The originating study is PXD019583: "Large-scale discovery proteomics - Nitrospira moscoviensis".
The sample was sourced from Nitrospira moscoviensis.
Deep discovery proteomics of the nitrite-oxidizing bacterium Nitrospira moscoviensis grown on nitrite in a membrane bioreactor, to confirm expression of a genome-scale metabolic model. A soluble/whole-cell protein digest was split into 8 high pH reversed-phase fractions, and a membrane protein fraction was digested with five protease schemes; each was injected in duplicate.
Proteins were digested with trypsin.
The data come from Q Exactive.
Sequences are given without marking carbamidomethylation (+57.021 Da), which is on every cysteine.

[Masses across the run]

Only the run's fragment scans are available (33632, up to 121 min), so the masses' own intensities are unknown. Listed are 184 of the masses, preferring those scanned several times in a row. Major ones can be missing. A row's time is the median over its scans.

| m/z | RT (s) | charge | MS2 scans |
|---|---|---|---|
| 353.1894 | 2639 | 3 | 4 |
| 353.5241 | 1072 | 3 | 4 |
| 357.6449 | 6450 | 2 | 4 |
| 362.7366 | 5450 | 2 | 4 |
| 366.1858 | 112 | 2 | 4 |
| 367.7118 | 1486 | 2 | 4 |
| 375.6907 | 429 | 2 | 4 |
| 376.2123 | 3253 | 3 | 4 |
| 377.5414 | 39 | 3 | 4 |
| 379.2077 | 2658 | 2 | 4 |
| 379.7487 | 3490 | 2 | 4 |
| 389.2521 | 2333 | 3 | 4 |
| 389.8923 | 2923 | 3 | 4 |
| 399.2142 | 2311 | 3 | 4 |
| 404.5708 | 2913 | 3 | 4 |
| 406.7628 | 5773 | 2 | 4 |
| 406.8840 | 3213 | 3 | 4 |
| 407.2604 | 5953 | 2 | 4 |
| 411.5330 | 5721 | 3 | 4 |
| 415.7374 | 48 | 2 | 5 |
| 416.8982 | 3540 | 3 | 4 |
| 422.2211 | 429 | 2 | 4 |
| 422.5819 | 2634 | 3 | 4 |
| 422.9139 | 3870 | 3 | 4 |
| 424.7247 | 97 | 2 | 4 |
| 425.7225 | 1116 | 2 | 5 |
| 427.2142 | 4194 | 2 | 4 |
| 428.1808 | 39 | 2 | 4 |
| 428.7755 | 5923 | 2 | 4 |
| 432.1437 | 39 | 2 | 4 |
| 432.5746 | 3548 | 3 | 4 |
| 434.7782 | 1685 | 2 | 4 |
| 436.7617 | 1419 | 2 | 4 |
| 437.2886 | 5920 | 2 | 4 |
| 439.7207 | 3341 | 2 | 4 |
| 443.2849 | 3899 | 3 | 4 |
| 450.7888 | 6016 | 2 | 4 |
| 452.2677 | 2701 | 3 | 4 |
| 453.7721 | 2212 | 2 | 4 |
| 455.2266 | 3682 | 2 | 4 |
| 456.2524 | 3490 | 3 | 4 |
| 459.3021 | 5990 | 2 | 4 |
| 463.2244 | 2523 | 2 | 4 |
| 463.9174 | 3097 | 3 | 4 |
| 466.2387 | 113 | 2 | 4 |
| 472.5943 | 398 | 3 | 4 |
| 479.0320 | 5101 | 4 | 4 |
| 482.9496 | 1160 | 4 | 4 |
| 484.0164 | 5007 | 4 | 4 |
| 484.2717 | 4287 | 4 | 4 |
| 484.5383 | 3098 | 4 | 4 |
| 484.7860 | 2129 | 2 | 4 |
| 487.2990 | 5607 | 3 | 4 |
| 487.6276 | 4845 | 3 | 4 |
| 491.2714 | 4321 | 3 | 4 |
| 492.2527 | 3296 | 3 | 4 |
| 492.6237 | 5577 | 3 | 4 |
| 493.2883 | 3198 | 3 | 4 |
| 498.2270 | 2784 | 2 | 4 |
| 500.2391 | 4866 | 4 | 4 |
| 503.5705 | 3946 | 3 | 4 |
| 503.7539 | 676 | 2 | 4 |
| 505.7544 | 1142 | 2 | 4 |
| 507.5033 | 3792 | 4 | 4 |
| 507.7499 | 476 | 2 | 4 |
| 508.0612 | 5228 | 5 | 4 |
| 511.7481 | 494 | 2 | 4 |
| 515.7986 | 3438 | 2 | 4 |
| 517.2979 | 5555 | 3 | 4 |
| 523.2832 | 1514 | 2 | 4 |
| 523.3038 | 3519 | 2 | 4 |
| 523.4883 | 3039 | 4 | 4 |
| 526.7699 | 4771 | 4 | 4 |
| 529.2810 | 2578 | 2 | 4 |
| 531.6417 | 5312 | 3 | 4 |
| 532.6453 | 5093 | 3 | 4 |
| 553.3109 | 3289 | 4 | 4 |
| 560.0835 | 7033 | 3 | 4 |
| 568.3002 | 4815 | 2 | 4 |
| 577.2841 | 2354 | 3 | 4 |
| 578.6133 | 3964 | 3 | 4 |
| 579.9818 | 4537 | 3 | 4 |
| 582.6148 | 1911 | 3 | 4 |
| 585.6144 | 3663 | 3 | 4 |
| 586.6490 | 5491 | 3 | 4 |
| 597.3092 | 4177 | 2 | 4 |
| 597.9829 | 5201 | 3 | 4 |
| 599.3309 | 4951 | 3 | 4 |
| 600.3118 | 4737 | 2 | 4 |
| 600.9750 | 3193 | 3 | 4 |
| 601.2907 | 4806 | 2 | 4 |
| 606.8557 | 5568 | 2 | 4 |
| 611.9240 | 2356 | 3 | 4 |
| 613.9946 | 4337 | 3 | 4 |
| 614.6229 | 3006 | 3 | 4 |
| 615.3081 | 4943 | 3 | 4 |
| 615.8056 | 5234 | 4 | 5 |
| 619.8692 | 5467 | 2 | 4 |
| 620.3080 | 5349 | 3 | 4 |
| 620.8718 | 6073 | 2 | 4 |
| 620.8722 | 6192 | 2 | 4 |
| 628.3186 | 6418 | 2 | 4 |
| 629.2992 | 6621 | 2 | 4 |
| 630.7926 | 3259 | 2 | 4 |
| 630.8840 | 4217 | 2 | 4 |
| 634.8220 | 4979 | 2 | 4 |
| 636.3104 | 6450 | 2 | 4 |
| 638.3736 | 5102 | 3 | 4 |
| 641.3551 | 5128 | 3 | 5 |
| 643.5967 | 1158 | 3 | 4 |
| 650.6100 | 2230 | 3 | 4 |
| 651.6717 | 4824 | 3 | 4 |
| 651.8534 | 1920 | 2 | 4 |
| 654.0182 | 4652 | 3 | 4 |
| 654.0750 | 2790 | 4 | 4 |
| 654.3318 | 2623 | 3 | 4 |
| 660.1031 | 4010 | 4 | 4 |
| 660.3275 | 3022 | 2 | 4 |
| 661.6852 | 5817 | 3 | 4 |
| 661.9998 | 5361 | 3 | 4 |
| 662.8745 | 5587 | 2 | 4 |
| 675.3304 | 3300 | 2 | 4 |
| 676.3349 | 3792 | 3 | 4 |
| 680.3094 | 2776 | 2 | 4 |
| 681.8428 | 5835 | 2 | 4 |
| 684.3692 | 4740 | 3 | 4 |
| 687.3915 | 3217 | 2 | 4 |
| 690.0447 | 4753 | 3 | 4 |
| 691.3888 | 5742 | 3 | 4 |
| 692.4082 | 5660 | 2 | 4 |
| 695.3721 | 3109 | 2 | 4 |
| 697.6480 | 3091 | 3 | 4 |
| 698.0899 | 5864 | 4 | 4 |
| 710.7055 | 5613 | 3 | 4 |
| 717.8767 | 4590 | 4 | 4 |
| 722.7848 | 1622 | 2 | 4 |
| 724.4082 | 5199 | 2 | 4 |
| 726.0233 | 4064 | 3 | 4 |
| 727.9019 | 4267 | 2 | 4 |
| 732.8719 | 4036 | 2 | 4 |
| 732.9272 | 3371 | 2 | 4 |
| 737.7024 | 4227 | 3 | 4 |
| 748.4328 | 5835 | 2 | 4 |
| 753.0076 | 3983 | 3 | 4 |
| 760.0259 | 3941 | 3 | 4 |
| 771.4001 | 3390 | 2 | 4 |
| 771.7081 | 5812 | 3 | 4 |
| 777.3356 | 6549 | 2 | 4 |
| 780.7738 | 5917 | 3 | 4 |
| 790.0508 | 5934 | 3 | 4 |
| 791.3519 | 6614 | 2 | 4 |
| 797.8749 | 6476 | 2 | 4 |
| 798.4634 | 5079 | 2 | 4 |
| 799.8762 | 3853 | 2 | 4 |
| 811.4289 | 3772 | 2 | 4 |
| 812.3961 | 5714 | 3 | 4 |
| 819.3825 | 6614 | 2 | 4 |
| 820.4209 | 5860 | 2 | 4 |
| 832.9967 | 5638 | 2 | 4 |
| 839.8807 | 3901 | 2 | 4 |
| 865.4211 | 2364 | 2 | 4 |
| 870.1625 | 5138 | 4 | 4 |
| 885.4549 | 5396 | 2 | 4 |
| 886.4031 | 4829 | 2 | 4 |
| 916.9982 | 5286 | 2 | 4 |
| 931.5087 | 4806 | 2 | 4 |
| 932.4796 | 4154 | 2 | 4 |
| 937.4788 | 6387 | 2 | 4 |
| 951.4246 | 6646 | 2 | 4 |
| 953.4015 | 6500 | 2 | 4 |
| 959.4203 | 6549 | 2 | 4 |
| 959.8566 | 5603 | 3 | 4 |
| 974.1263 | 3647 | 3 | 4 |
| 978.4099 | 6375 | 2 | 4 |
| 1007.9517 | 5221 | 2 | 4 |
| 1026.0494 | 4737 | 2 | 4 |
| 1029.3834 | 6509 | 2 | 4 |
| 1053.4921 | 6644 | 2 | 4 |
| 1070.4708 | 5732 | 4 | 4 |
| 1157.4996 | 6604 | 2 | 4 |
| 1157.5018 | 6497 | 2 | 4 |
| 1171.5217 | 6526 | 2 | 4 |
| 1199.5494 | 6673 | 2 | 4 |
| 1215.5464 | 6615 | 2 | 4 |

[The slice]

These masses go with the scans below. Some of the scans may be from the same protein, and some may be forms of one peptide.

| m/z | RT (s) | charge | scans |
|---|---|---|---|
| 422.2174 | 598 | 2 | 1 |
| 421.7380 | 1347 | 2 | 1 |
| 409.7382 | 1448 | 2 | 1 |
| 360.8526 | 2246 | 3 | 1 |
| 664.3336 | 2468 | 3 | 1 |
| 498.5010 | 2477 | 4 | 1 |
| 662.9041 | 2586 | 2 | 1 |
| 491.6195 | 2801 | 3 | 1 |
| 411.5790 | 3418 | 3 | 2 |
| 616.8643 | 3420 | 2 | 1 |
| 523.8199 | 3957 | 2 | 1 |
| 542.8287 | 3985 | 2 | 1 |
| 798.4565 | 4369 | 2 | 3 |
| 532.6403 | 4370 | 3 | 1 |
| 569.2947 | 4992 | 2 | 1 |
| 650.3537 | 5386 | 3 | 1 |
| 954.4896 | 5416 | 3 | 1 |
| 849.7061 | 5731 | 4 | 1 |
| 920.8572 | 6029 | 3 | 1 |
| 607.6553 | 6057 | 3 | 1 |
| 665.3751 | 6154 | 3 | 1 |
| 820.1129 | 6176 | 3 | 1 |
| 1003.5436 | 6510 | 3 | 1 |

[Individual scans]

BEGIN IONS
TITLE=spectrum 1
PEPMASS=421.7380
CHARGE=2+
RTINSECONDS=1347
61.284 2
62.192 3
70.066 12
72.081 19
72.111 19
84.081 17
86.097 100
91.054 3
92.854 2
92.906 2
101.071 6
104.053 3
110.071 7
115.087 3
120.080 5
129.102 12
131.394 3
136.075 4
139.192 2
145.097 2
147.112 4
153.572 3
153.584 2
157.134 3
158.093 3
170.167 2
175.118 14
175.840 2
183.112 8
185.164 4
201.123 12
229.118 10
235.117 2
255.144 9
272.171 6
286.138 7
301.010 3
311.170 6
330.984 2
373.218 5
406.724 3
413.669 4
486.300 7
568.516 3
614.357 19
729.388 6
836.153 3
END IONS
Top hit: LDGALTPR - 99%
From: Putative Transposon Tn7 transposition protein TnsB (NITMOv2_0119, A0A0K2GJK8)
Peaks accounted for: 70.066 = imm P | 86.097 = imm L/I | 158.093 = y1-NH3 | 175.118 = y1 | 201.123 = a2 | 229.118 = b2 | 255.144 = y2-NH3 | 272.171 = y2 | 286.138 = b3 | 373.218 = y3 | 486.300 = y4 | 614.357 = y6 | 729.388 = y7

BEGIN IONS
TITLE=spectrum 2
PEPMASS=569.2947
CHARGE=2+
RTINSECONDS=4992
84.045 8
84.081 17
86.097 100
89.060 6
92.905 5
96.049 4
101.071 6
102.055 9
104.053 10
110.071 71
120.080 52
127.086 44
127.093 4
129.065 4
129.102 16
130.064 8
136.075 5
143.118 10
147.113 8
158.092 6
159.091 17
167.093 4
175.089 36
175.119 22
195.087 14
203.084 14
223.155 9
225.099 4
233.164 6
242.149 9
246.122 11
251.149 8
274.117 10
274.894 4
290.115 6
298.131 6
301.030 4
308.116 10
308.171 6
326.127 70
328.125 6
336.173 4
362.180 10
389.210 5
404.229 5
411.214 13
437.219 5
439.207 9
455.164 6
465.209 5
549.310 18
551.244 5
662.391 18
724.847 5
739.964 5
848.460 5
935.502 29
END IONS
Top hit: AMSWLQFVR - 99%
From: ATPase (AAA+ superfamily) (NITMOv2_3901, A0A0K2GH46)
Peaks accounted for: 84.045 = imm Q-NH3 | 86.097 = imm L/I | 101.071 = imm Q | 104.053 = imm M | 120.080 = imm F | 158.092 = y1-NH3 | 159.091 = imm W | 175.089 = a2 | 175.119 = y1 | 203.084 = b2 | 242.149 = internal-LQ | 246.122 = internal-SW-CO | 274.117 = internal-SW | 290.115 = b3 | 404.229 = y3-NH3 | 549.310 = y4 | 662.391 = y5 | 848.460 = y6 | 935.502 = y7

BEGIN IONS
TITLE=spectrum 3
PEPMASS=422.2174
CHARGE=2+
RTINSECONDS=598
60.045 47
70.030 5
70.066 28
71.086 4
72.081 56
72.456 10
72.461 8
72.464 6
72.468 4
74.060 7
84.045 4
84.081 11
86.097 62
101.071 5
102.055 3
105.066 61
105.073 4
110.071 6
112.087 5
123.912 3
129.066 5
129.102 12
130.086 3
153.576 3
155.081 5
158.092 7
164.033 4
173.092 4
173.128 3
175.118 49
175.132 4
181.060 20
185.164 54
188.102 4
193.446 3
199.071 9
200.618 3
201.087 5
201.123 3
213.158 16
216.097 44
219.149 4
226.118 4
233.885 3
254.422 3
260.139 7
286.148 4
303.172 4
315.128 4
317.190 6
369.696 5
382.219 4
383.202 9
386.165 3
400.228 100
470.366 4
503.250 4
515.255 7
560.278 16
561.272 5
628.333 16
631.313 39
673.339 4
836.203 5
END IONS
Top hit: SQLDPQR - 99%
From: Putative Transposon Tn7 transposition protein TnsB (NITMOv2_0119, A0A0K2GJK8)
Peaks accounted for: 60.045 = a1 | 70.066 = imm P | 84.045 = imm Q-NH3 | 86.097 = imm L/I | 101.071 = imm Q | 112.087 = imm R-NH3 | 158.092 = y1-NH3 | 175.118 = y1 | 188.102 = a2 | 199.071 = b2-NH3 | 216.097 = b2 | 226.118 = internal-PQ | 286.148 = y2-NH3 | 303.172 = y2 | 369.696 = y6-H2O++ | 382.219 = y3-H2O | 383.202 = y3-NH3 | 400.228 = y3 | 515.255 = y4 | 628.333 = y5

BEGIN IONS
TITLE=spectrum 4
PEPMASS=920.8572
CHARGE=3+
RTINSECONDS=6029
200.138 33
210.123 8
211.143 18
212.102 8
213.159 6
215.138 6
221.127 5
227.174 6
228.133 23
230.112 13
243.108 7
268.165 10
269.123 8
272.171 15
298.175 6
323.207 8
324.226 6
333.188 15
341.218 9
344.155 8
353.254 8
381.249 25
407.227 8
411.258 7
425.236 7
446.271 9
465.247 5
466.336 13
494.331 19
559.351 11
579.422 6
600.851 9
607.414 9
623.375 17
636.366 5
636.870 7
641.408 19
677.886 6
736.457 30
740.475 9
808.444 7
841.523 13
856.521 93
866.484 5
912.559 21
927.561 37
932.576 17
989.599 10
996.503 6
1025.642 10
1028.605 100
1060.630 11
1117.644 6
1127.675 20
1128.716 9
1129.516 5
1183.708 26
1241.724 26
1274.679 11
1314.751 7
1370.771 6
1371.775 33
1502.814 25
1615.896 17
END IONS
Top hit: LPIGLLEPVGAGTATQNVTAPSILIGTR picked at isotope +1 - 99%
From: Probable replication restart protein PriA (priA, A0A0K2G6Q3)
Peaks accounted for: 211.143 = b2 | 212.102 = internal-TQ-H2O | 227.174 = internal-LL | 228.133 = internal-VGA | 230.112 = internal-TQ | 243.108 = internal-QN | 268.165 = internal-PIG | 298.175 = internal-PSI | 324.226 = b3 | 333.188 = y3 | 344.155 = internal-TQN | 353.254 = a4 | 381.249 = b4 | 411.258 = internal-PSIL | 446.271 = y4 | 466.336 = a5 | 494.331 = b5 | 559.351 = y5 | 579.422 = a6 | 607.414 = b6 | 623.375 = internal-PIGLLE | 736.457 = b7 | 856.521 = y8 | 927.561 = y9 | 932.576 = b9 | 989.599 = b10 | 1028.605 = y10 | 1060.630 = b11 | 1117.644 = b12 | 1127.675 = y11 | 1241.724 = y12

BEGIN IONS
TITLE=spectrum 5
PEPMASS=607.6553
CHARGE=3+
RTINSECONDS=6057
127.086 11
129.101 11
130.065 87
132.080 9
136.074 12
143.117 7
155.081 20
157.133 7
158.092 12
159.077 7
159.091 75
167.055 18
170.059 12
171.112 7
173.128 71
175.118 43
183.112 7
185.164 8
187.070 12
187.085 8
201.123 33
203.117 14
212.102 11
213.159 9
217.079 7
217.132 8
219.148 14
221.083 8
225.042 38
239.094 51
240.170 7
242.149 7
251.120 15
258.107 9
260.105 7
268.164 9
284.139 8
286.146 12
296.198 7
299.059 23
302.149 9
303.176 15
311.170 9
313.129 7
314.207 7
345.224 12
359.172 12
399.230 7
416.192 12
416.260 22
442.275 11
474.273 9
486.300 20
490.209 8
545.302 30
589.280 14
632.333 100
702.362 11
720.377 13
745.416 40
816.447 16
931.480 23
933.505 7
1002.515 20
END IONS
Top hit: FMQTVLVADALSELQR - 99%
From: Type 2 DNA topoisomerase 6 subunit A (top6A, A0A0K2GCU4)
Peaks accounted for: 158.092 = y1-NH3 | 175.118 = y1 | 251.120 = a2 | 258.107 = internal-ADA | 296.198 = internal-TVL-H2O | 303.176 = y2 | 314.207 = internal-TVL | 399.230 = y3-NH3 | 416.260 = y3 | 490.209 = b4-H2O | 545.302 = y4 | 589.280 = b5-H2O | 632.333 = y5 | 702.362 = b6-H2O | 720.377 = b6 | 745.416 = y6 | 816.447 = y7 | 931.480 = y8 | 1002.515 = y9

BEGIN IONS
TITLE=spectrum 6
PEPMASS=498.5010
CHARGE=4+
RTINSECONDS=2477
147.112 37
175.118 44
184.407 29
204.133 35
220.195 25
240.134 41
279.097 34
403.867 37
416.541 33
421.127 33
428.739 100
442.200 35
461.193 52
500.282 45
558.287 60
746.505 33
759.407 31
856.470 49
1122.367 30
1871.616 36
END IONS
Top hit: GTKVDGIYDADPMKNPAAK - 90%
From: Uridylate kinase (pyrH, A0A0K2GB29)
Peaks accounted for: 147.112 = y1 | 240.134 = internal-PAA | 428.739 = y8++ | 500.282 = y5 | 558.287 = b6 | 759.407 = y7 | 856.470 = y8

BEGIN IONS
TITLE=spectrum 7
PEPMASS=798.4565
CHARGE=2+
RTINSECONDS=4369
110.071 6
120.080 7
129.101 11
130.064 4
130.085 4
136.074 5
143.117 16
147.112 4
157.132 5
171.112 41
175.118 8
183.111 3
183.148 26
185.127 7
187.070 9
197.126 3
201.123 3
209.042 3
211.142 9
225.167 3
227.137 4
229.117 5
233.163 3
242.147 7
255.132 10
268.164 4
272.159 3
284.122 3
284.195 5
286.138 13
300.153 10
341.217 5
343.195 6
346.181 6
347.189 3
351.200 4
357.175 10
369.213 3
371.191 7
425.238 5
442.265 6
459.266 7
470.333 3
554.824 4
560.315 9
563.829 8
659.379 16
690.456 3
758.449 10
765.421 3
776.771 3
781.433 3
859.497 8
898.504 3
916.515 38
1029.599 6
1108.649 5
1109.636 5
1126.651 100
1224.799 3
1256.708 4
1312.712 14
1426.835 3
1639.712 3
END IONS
Top hit: VALGEPIGTVVTLGNR - 99%
From: Uridylate kinase (pyrH, A0A0K2GB29)
Peaks accounted for: 143.117 = a2 | 157.132 = internal-AL-CO | 171.112 = b2 | 175.118 = y1 | 183.111 = internal-TV-H2O | 183.148 = internal-PI-CO | 185.127 = internal-AL | 187.070 = internal-GE | 201.123 = internal-TV | 211.142 = internal-PI | 242.147 = internal-ALG | 268.164 = internal-PIG | 272.159 = internal-IGT | 284.122 = internal-GEP | 284.195 = b3 | 300.153 = internal-LGE | 341.217 = b4 | 346.181 = y3 | 369.213 = internal-PIGT | 371.191 = internal-ALGE | 459.266 = y4 | 554.824 = y11-H2O++ | 560.315 = y5 | 563.829 = y11++ | 659.379 = y6 | 758.449 = y7 | 859.497 = y8 | 898.504 = y9-H2O | 916.515 = y9 | 1029.599 = y10 | 1108.649 = y11-H2O | 1109.636 = y11-NH3 | 1126.651 = y11 | 1312.712 = y13

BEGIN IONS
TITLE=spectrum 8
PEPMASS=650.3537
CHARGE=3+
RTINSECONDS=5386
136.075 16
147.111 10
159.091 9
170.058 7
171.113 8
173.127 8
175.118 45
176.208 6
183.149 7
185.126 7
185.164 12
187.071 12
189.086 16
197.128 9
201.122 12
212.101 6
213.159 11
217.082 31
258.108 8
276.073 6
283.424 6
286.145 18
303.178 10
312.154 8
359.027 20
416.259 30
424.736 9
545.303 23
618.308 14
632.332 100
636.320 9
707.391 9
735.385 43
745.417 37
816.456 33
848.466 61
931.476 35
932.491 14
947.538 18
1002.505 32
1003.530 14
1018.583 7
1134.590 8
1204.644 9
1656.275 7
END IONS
Compared with scan 5, this peptide measures about 128.10 Da heavier. Recurring here: that scan's y2, y3, y4, y5, y6, y7, y8 and y9. Shifted by that mass: scan 5's b6 to 848.466 (b7 here).
Top hit: KFMQTVLVADALSELQR - 99%
From: Type 2 DNA topoisomerase 6 subunit A (top6A, A0A0K2GCU4)
Peaks accounted for: 171.113 = internal-VA | 173.127 = internal-TV-CO | 175.118 = y1 | 185.126 = internal-AL | 185.164 = internal-VL-CO | 187.071 = internal-AD | 189.086 = internal-SE-CO | 201.122 = internal-TV | 213.159 = internal-VL | 217.082 = internal-SE | 258.108 = internal-ADA | 286.145 = y2-NH3 | 303.178 = y2 | 416.259 = y3 | 424.736 = b7++ | 545.303 = y4 | 618.308 = b5-H2O | 632.332 = y5 | 636.320 = b5 | 707.391 = a6 | 735.385 = b6 | 745.417 = y6 | 816.456 = y7 | 848.466 = b7 | 931.476 = y8 | 947.538 = b8 | 1002.505 = y9 | 1018.583 = b9 | 1204.644 = b11

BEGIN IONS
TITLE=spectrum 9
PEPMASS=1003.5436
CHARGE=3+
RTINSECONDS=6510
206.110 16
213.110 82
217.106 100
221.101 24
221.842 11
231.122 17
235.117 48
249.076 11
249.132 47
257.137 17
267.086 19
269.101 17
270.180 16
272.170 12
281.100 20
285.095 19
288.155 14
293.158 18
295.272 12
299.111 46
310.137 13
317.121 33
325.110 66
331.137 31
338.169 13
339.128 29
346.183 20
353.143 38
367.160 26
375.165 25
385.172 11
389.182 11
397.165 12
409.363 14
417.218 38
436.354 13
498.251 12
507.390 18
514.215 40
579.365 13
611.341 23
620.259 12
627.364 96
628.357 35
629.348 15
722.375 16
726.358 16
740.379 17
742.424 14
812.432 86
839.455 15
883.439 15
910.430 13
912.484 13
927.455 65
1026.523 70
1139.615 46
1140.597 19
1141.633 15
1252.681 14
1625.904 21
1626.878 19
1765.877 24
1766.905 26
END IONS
Top hit: STVLDLLMGLVVPTEGEILVDGQPIAGNR picked at isotope +2 - 90%
From: ABC transporter related protein (NITMOv2_3508, A0A0K2GG29)
Peaks accounted for: 270.180 = internal-GLV | 288.155 = b3 | 346.183 = y3 | 385.172 = internal-PTEG | 417.218 = y4 | 498.251 = b5-H2O | 514.215 = internal-PTEGE | 611.341 = b6-H2O | 627.364 = y6 | 629.348 = b6 | 742.424 = b7 | 812.432 = y8 | 910.430 = y9-NH3 | 912.484 = b9-H2O | 927.455 = y9 | 1026.523 = y10 | 1139.615 = y11 | 1252.681 = y12 | 1625.904 = b16 | 1765.877 = y17

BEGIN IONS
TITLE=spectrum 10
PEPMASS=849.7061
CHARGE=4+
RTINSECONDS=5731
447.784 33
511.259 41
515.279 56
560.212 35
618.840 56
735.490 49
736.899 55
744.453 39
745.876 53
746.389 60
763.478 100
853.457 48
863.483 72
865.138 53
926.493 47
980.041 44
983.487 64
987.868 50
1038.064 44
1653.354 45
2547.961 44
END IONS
Top hit: not identified

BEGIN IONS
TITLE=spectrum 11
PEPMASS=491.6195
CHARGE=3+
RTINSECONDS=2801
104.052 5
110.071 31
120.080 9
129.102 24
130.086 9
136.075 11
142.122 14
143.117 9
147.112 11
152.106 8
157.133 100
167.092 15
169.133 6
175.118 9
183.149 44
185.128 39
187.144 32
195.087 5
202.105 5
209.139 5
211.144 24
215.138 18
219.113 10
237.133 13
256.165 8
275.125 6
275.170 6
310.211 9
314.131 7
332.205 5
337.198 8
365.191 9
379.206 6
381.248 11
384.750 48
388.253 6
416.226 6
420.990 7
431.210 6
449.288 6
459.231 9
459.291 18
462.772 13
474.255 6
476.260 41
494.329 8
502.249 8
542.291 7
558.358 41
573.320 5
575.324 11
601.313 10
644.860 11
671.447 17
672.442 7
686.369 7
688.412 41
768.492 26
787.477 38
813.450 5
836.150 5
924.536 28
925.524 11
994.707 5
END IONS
Top hit: AIAVGHHVLVPFGR - 99%
From: Probable replication restart protein PriA (priA, A0A0K2G6Q3)
Peaks accounted for: 110.071 = imm H | 120.080 = imm F | 157.133 = a2 | 167.092 = internal-GH-CO | 175.118 = y1 | 185.128 = b2 | 195.087 = internal-GH | 209.139 = internal-HV-CO | 237.133 = internal-HV | 256.165 = b3 | 275.125 = internal-HH | 310.211 = internal-LVP | 365.191 = internal-AVGH | 379.206 = y3 | 431.210 = internal-VGHH | 449.288 = internal-HVLV | 459.231 = y4-NH3 | 462.772 = y8++ | 476.260 = y4 | 575.324 = y5 | 644.860 = y12++ | 686.369 = b7 | 688.412 = y6 | 787.477 = y7 | 924.536 = y8
Looks chimeric with: LTPLVALQK (2+), giving 147.112 = y1 | 215.138 = b2 | 275.170 = y2 | 388.253 = y3 | 459.291 = y4 | 558.358 = y5 | 768.492 = y7

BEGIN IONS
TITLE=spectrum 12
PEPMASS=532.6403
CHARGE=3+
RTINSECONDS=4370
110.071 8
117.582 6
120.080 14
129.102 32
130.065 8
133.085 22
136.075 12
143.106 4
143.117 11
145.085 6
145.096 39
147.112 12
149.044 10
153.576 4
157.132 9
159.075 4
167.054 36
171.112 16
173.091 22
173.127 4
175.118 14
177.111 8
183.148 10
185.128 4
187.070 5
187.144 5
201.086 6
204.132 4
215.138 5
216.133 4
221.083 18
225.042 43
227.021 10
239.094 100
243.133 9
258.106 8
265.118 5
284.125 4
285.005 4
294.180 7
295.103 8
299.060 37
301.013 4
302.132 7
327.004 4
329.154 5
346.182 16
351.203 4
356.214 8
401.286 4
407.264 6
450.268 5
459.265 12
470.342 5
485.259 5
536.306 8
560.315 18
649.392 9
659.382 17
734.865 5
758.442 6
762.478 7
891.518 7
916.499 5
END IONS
The same neutral mass as scan 7, in a different charge state and at about the same time. Shared peaks include scan 7's b2, y1, y3, y4, y5, y6 and y7.
Top hit: VALGEPIGTVVTLGNR - 99%
From: Uridylate kinase (pyrH, A0A0K2GB29)
Peaks accounted for: 143.117 = a2 | 145.085 = y2++ | 171.112 = b2 | 175.118 = y1 | 329.154 = y3-NH3 | 346.182 = y3 | 459.265 = y4 | 560.315 = y5 | 659.382 = y6 | 758.442 = y7
Looks chimeric with: TAEIIELFK (2+), giving 147.112 = y1 | 173.091 = b2 | 294.180 = y2 | 302.132 = b3 | 407.264 = y3 | 536.306 = y4 | 649.392 = y5 | 762.478 = y6 | 891.518 = y7

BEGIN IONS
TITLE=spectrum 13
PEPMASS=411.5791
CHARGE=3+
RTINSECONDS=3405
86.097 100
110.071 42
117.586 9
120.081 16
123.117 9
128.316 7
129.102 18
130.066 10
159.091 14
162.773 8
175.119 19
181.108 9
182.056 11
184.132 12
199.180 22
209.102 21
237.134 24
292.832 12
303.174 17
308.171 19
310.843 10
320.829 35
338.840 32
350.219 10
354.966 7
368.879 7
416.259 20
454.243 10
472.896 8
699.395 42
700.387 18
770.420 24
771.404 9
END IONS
Top hit: LLVHAPWLQR - 99%
From: Probable replication restart protein PriA (priA, A0A0K2G6Q3)
Peaks accounted for: 86.097 = imm L/I | 110.071 = imm H | 159.091 = imm W | 175.119 = y1 | 181.108 = internal-HA-CO | 199.180 = a2 | 209.102 = internal-HA | 237.134 = internal-VH | 303.174 = y2 | 308.171 = internal-VHA | 350.219 = internal-LVH | 416.259 = y3 | 454.243 = y7++ | 699.395 = y5 | 770.420 = y6

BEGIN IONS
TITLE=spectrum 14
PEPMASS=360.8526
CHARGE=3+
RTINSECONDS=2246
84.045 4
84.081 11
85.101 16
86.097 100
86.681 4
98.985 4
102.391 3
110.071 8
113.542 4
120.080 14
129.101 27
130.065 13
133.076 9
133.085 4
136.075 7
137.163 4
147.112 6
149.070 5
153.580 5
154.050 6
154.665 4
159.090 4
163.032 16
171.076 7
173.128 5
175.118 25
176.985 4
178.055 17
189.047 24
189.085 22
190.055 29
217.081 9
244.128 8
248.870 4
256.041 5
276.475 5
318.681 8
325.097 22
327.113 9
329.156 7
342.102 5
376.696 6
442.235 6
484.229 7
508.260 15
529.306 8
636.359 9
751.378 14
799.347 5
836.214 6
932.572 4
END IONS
Top hit: LSEDKFWR - 99%
From: Type 2 DNA topoisomerase 6 subunit A (top6A, A0A0K2GCU4)
Peaks accounted for: 84.045 = imm E-H2O | 84.081 = imm K-NH3 | 86.097 = imm L/I | 120.080 = imm F | 159.090 = imm W | 173.128 = a2 | 175.118 = y1 | 318.681 = y4++ | 484.229 = y7++ | 508.260 = y3 | 636.359 = y4 | 751.378 = y5

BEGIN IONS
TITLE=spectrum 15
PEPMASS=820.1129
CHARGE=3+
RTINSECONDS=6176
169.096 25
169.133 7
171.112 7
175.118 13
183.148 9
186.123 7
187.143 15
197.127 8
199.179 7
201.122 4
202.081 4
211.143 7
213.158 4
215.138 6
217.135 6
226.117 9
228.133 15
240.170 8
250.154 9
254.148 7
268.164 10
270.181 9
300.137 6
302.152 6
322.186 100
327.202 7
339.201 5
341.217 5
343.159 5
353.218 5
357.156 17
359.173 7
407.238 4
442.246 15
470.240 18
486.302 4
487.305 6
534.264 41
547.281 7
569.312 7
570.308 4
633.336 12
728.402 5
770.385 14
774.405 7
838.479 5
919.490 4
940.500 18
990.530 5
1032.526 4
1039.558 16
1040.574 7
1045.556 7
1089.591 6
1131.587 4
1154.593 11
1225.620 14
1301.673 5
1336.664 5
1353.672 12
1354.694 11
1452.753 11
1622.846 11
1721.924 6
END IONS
Top hit: GPLPAMGLVGIVQADVGLHVPDFR - 98%
From: Probable replication restart protein PriA (priA, A0A0K2G6Q3)
Peaks accounted for: 169.096 = internal-PA | 169.133 = internal-VP-CO | 171.112 = internal-GL | 175.118 = y1 | 183.148 = internal-PL-CO | 197.127 = internal-VP | 211.143 = internal-PL | 213.158 = internal-LV | 228.133 = internal-VQ | 240.170 = a3 | 250.154 = b3-H2O | 268.164 = b3 | 270.181 = internal-GLV | 300.137 = internal-PAM | 302.152 = internal-MGL | 322.186 = y2 | 327.202 = internal-GLVG | 341.217 = internal-IVQ | 343.159 = internal-ADVG | 357.156 = internal-PAMG | 407.238 = internal-VGLH | 442.246 = y7++ | 470.240 = internal-PAMGL | 534.264 = y4 | 569.312 = internal-PAMGLV | 633.336 = y5 | 770.385 = y6 | 774.405 = y14-H2O++ | 940.500 = y8 | 1039.558 = y9 | 1154.593 = y10 | 1225.620 = y11 | 1336.664 = y12-NH3 | 1353.672 = y12 | 1452.753 = y13 | 1622.846 = y15 | 1721.924 = y16

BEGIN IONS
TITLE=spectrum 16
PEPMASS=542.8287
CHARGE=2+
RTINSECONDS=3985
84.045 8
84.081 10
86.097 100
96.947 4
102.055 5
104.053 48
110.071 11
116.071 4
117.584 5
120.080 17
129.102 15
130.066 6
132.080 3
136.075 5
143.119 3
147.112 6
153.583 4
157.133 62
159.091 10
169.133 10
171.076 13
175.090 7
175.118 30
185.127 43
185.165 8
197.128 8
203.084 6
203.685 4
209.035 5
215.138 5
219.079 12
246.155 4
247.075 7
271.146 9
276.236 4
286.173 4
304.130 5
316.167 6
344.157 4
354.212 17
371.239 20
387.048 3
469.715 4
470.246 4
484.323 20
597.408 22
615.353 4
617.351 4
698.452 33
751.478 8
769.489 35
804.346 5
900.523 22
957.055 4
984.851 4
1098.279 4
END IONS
Top hit: ALMATLLPVR - 99%
From: Oxidoreductase, Glucose/ribitol dehydrogenase family (NITMOv2_2534, A0A0K2GED2)
Peaks accounted for: 86.097 = imm L/I | 104.053 = imm M | 157.133 = a2 | 169.133 = internal-PV-CO | 175.090 = internal-MA-CO | 175.118 = y1 | 185.127 = b2 | 197.128 = internal-PV | 203.084 = internal-MA | 215.138 = internal-TL | 286.173 = internal-ATL | 304.130 = internal-MAT | 316.167 = b3 | 354.212 = y3-NH3 | 371.239 = y3 | 470.246 = b5-H2O | 484.323 = y4 | 597.408 = y5 | 698.452 = y6 | 751.478 = y7-H2O | 769.489 = y7 | 900.523 = y8

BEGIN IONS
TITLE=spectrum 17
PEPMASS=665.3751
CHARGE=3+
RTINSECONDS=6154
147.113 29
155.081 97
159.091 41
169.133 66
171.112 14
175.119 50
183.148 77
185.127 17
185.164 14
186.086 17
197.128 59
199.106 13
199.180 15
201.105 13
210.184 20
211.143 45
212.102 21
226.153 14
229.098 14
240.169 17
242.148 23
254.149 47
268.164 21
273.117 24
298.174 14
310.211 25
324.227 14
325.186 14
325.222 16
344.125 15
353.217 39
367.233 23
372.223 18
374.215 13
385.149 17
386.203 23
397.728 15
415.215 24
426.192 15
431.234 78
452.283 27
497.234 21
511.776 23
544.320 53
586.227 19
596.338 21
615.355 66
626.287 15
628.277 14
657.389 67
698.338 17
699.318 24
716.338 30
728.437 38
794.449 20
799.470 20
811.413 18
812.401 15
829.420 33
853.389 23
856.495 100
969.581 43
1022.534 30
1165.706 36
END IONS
Top hit: QSGGIAMALPVLGALALGAQR - 99%
From: ABC transporter related protein (NITMOv2_3508, A0A0K2GG29)
Peaks accounted for: 175.119 = y1 | 242.148 = internal-GIA | 273.117 = b3 | 310.211 = internal-LPV | 367.233 = internal-PVLG | 374.215 = y3 | 426.192 = b5-NH3 | 431.234 = y4 | 497.234 = b6-NH3 | 544.320 = y5 | 615.355 = y6 | 628.277 = b7-NH3 | 698.338 = b8-H2O | 699.318 = b8-NH3 | 716.338 = b8 | 728.437 = y7 | 799.470 = y8 | 811.413 = b9-H2O | 812.401 = b9-NH3 | 829.420 = b9 | 856.495 = y9 | 969.581 = y10 | 1165.706 = y12

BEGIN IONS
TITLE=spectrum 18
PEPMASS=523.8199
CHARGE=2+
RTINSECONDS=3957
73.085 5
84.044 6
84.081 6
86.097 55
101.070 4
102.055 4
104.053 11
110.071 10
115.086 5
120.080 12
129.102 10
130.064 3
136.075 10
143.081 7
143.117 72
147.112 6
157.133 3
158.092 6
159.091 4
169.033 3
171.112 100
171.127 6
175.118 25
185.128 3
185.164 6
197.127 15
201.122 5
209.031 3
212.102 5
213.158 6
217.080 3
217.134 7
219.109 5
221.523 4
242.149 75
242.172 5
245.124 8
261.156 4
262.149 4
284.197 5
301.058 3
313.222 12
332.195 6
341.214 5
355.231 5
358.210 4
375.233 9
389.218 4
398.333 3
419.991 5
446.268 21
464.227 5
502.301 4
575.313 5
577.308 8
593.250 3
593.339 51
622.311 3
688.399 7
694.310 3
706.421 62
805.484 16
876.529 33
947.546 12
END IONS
Top hit: VAAVLFALSR - 99%
From: Probable replication restart protein PriA (priA, A0A0K2G6Q3)
Peaks accounted for: 86.097 = imm L/I | 115.086 = internal-AA-CO | 120.080 = imm F | 143.081 = internal-AA | 143.117 = a2 | 157.133 = internal-AL-CO | 158.092 = y1-NH3 | 171.112 = b2 | 175.118 = y1 | 185.128 = internal-AL | 185.164 = internal-VL-CO | 201.122 = internal-LS | 213.158 = internal-VL | 219.109 = internal-FA | 242.149 = b3 | 245.124 = y2-NH3 | 261.156 = internal-LF | 262.149 = y2 | 284.197 = internal-AVL | 313.222 = a4 | 332.195 = internal-LFA | 341.214 = b4 | 355.231 = internal-AAVL | 358.210 = y3-NH3 | 375.233 = y3 | 446.268 = y4 | 593.339 = y5 | 706.421 = y6 | 805.484 = y7 | 876.529 = y8

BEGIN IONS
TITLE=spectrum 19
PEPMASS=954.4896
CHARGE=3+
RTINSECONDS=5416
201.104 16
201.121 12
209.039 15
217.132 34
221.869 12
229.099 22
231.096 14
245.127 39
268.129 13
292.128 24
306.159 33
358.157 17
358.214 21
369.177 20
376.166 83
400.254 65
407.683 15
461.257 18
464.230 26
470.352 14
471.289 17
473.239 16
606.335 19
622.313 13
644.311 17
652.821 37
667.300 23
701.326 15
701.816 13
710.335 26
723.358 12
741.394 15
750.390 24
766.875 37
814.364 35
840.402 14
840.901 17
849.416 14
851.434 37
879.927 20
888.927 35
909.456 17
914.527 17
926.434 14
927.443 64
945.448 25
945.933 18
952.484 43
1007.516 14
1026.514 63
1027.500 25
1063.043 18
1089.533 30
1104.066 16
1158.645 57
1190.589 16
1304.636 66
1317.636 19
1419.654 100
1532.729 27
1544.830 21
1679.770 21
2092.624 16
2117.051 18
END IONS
Top hit: AHGGVNMFLVYQPSTTPFGTTALAPGVK - 90%
From: ATPase (AAA+ superfamily) (NITMOv2_3901, A0A0K2GH46)
Peaks accounted for: 400.254 = y4 | 407.683 = b8++ | 464.230 = b9++ | 471.289 = y5 | 667.300 = b7 | 814.364 = b8 | 914.527 = y10 | 927.443 = b9 | 1026.514 = b10 | 1158.645 = y12 | 1317.636 = b12 | 1544.830 = y16

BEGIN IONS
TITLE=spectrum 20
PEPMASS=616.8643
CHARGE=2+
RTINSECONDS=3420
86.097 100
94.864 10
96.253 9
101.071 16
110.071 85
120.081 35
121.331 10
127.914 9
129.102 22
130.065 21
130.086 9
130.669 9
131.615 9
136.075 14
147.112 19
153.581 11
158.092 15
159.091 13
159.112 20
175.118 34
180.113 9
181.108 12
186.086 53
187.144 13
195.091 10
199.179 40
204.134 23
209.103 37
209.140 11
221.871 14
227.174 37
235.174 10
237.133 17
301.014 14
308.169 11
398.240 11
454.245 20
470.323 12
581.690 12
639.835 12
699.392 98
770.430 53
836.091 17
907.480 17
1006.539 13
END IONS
Same neutral mass as scan 13, in a different charge state and at about the same time. Recurring here: that scan's y1, y5, y6 and y7++.
Top hit: LLVHAPWLQR - 99%
From: Probable replication restart protein PriA (priA, A0A0K2G6Q3)
Peaks accounted for: 86.097 = imm L/I | 101.071 = imm Q | 110.071 = imm H | 158.092 = y1-NH3 | 159.091 = imm W | 175.118 = y1 | 181.108 = internal-HA-CO | 199.179 = a2 | 209.103 = internal-HA | 209.140 = internal-VH-CO | 227.174 = b2 | 237.133 = internal-VH | 308.169 = internal-VHA | 454.245 = y7++ | 699.392 = y5 | 770.430 = y6 | 907.480 = y7 | 1006.539 = y8

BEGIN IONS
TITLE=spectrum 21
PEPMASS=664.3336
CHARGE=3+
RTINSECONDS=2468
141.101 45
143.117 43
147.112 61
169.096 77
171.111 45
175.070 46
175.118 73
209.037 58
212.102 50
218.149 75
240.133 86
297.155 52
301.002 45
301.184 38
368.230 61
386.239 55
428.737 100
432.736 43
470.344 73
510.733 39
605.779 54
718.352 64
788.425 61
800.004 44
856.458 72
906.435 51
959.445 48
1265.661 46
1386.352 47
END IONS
Top hit: GTKVDGIYDADPMKNPAAK - 60%
From: Uridylate kinase (pyrH, A0A0K2GB29), if the peptide is right
Peaks accounted for: 147.112 = y1 | 218.149 = y2 | 240.133 = internal-PAA | 368.230 = b4-H2O | 386.239 = b4 | 428.737 = y8++

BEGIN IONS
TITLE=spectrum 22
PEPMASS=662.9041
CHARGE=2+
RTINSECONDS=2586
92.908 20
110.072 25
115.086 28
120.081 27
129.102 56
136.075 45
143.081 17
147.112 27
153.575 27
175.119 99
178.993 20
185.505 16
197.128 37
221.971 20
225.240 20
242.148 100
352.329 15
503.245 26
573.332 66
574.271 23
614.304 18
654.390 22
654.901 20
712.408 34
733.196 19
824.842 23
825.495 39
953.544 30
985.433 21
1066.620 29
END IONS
Top hit: AAVLQLRPLSTR - 90%
From: ATPase (AAA+ superfamily) (NITMOv2_3901, A0A0K2GH46)
Peaks accounted for: 115.086 = a2 | 143.081 = b2 | 175.119 = y1 | 242.148 = b3 | 573.332 = y5 | 654.390 = precursor-NH3++ | 712.408 = y6-NH3 | 825.495 = y7-NH3 | 953.544 = y8-NH3 | 1066.620 = y9-NH3

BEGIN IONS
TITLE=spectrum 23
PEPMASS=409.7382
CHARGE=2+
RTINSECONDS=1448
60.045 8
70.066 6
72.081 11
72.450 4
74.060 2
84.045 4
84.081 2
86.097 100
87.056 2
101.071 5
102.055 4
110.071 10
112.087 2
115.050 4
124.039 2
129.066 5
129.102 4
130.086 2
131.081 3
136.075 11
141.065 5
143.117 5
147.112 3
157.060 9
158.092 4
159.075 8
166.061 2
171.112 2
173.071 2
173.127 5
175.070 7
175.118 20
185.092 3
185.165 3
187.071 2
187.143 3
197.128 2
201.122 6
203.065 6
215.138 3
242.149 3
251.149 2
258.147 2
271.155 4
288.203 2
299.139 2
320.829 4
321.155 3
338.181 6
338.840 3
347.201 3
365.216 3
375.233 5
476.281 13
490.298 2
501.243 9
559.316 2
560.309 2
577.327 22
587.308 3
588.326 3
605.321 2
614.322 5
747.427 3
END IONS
Top hit: AGLTTSLR - 99%
From: Type 2 DNA topoisomerase 6 subunit A (top6A, A0A0K2GCU4)
Peaks accounted for: 60.045 = imm S | 74.060 = imm T | 86.097 = imm L/I | 101.071 = a2 | 112.087 = imm R-NH3 | 129.066 = b2 | 143.117 = internal-GL-CO | 158.092 = y1-NH3 | 171.112 = internal-GL | 173.127 = internal-SL-CO | 175.118 = y1 | 187.143 = internal-LT-CO | 197.128 = internal-LT-H2O | 201.122 = internal-SL | 215.138 = internal-LT | 242.149 = b3 | 288.203 = y2 | 365.216 = y7-H2O++ | 375.233 = y3 | 476.281 = y4 | 559.316 = y5-H2O | 577.327 = y5 | 747.427 = y7

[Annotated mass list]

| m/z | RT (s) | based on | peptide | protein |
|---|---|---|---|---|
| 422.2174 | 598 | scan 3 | SQLDPQR | Putative Transposon Tn7 transposition protein TnsB (A0A0K2GJK8) |
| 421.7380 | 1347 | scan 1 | LDGALTPR | Putative Transposon Tn7 transposition protein TnsB (A0A0K2GJK8) |
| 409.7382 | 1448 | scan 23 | AGLTTSLR | top6A |
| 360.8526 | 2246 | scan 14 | LSEDKFWR | top6A |
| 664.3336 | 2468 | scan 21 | GTKVDGIYDADPMKNPAAK (uncertain) | pyrH, if the peptide is right |
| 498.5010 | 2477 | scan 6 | GTKVDGIYDADPMKNPAAK | pyrH |
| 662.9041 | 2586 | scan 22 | AAVLQLRPLSTR | ATPase (AAA+ superfamily) (A0A0K2GH46) |
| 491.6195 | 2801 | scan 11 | AIAVGHHVLVPFGR | priA |
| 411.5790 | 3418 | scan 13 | LLVHAPWLQR | priA |
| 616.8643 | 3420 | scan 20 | LLVHAPWLQR | priA |
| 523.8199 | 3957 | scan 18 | VAAVLFALSR | priA |
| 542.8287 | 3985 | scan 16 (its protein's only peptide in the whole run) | ALMATLLPVR | Oxidoreductase, Glucose/ribitol dehydrogenase family (A0A0K2GED2) (rests on one peptide) |
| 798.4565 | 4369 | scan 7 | VALGEPIGTVVTLGNR | pyrH |
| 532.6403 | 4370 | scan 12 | VALGEPIGTVVTLGNR | pyrH |
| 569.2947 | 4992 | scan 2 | AMSWLQFVR | ATPase (AAA+ superfamily) (A0A0K2GH46) |
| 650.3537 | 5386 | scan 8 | KFMQTVLVADALSELQR | top6A |
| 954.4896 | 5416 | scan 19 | AHGGVNMFLVYQPSTTPFGTTALAPGVK | ATPase (AAA+ superfamily) (A0A0K2GH46) |
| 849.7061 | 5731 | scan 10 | unassigned | - |
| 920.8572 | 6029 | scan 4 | LPIGLLEPVGAGTATQNVTAPSILIGTR picked at isotope +1 | priA |
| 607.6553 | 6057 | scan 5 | FMQTVLVADALSELQR | top6A |
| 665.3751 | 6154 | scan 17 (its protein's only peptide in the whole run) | QSGGIAMALPVLGALALGAQR | ABC transporter related protein (A0A0K2GG29) (rests on one peptide) |
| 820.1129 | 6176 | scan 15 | GPLPAMGLVGIVQADVGLHVPDFR | priA |
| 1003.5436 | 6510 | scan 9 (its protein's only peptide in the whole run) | STVLDLLMGLVVPTEGEILVDGQPIAGNR picked at isotope +2 | ABC transporter related protein (A0A0K2GG29) (rests on one peptide) |

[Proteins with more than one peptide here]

- Scans 1 and 3: 2 peptides of Putative Transposon Tn7 transposition protein TnsB (NITMOv2_0119, A0A0K2GJK8). These scans cover residues 309-315 and 451-458 of its 729 residues.
- Scans 2, 19 and 22: 3 peptides of ATPase (AAA+ superfamily) (NITMOv2_3901, A0A0K2GH46). These scans cover residues 123-134 and 352-388 of its 390 residues.
- Scans 4, 11, 13, 15, 18 and 20: 5 peptides of Probable replication restart protein PriA (priA, A0A0K2G6Q3). These scans cover residues 39-52, 90-99, 178-187, 228-255 and 492-515 of its 679 residues.
- Scans 5, 8, 14 and 23: 4 peptides of Type 2 DNA topoisomerase 6 subunit A (top6A, A0A0K2GCU4). These scans cover residues 72-96 and 204-211 of its 367 residues.
- Scans 6, 7 and 12: 2 peptides of Uridylate kinase (pyrH, A0A0K2GB29). These scans cover residues 161-179 and 226-241 of its 241 residues. Scan 21 may belong here too.
- Scans 9 and 17: 2 peptides of ABC transporter related protein (NITMOv2_3508, A0A0K2GG29). These scans cover residues 294-314 and 406-434 of its 605 residues.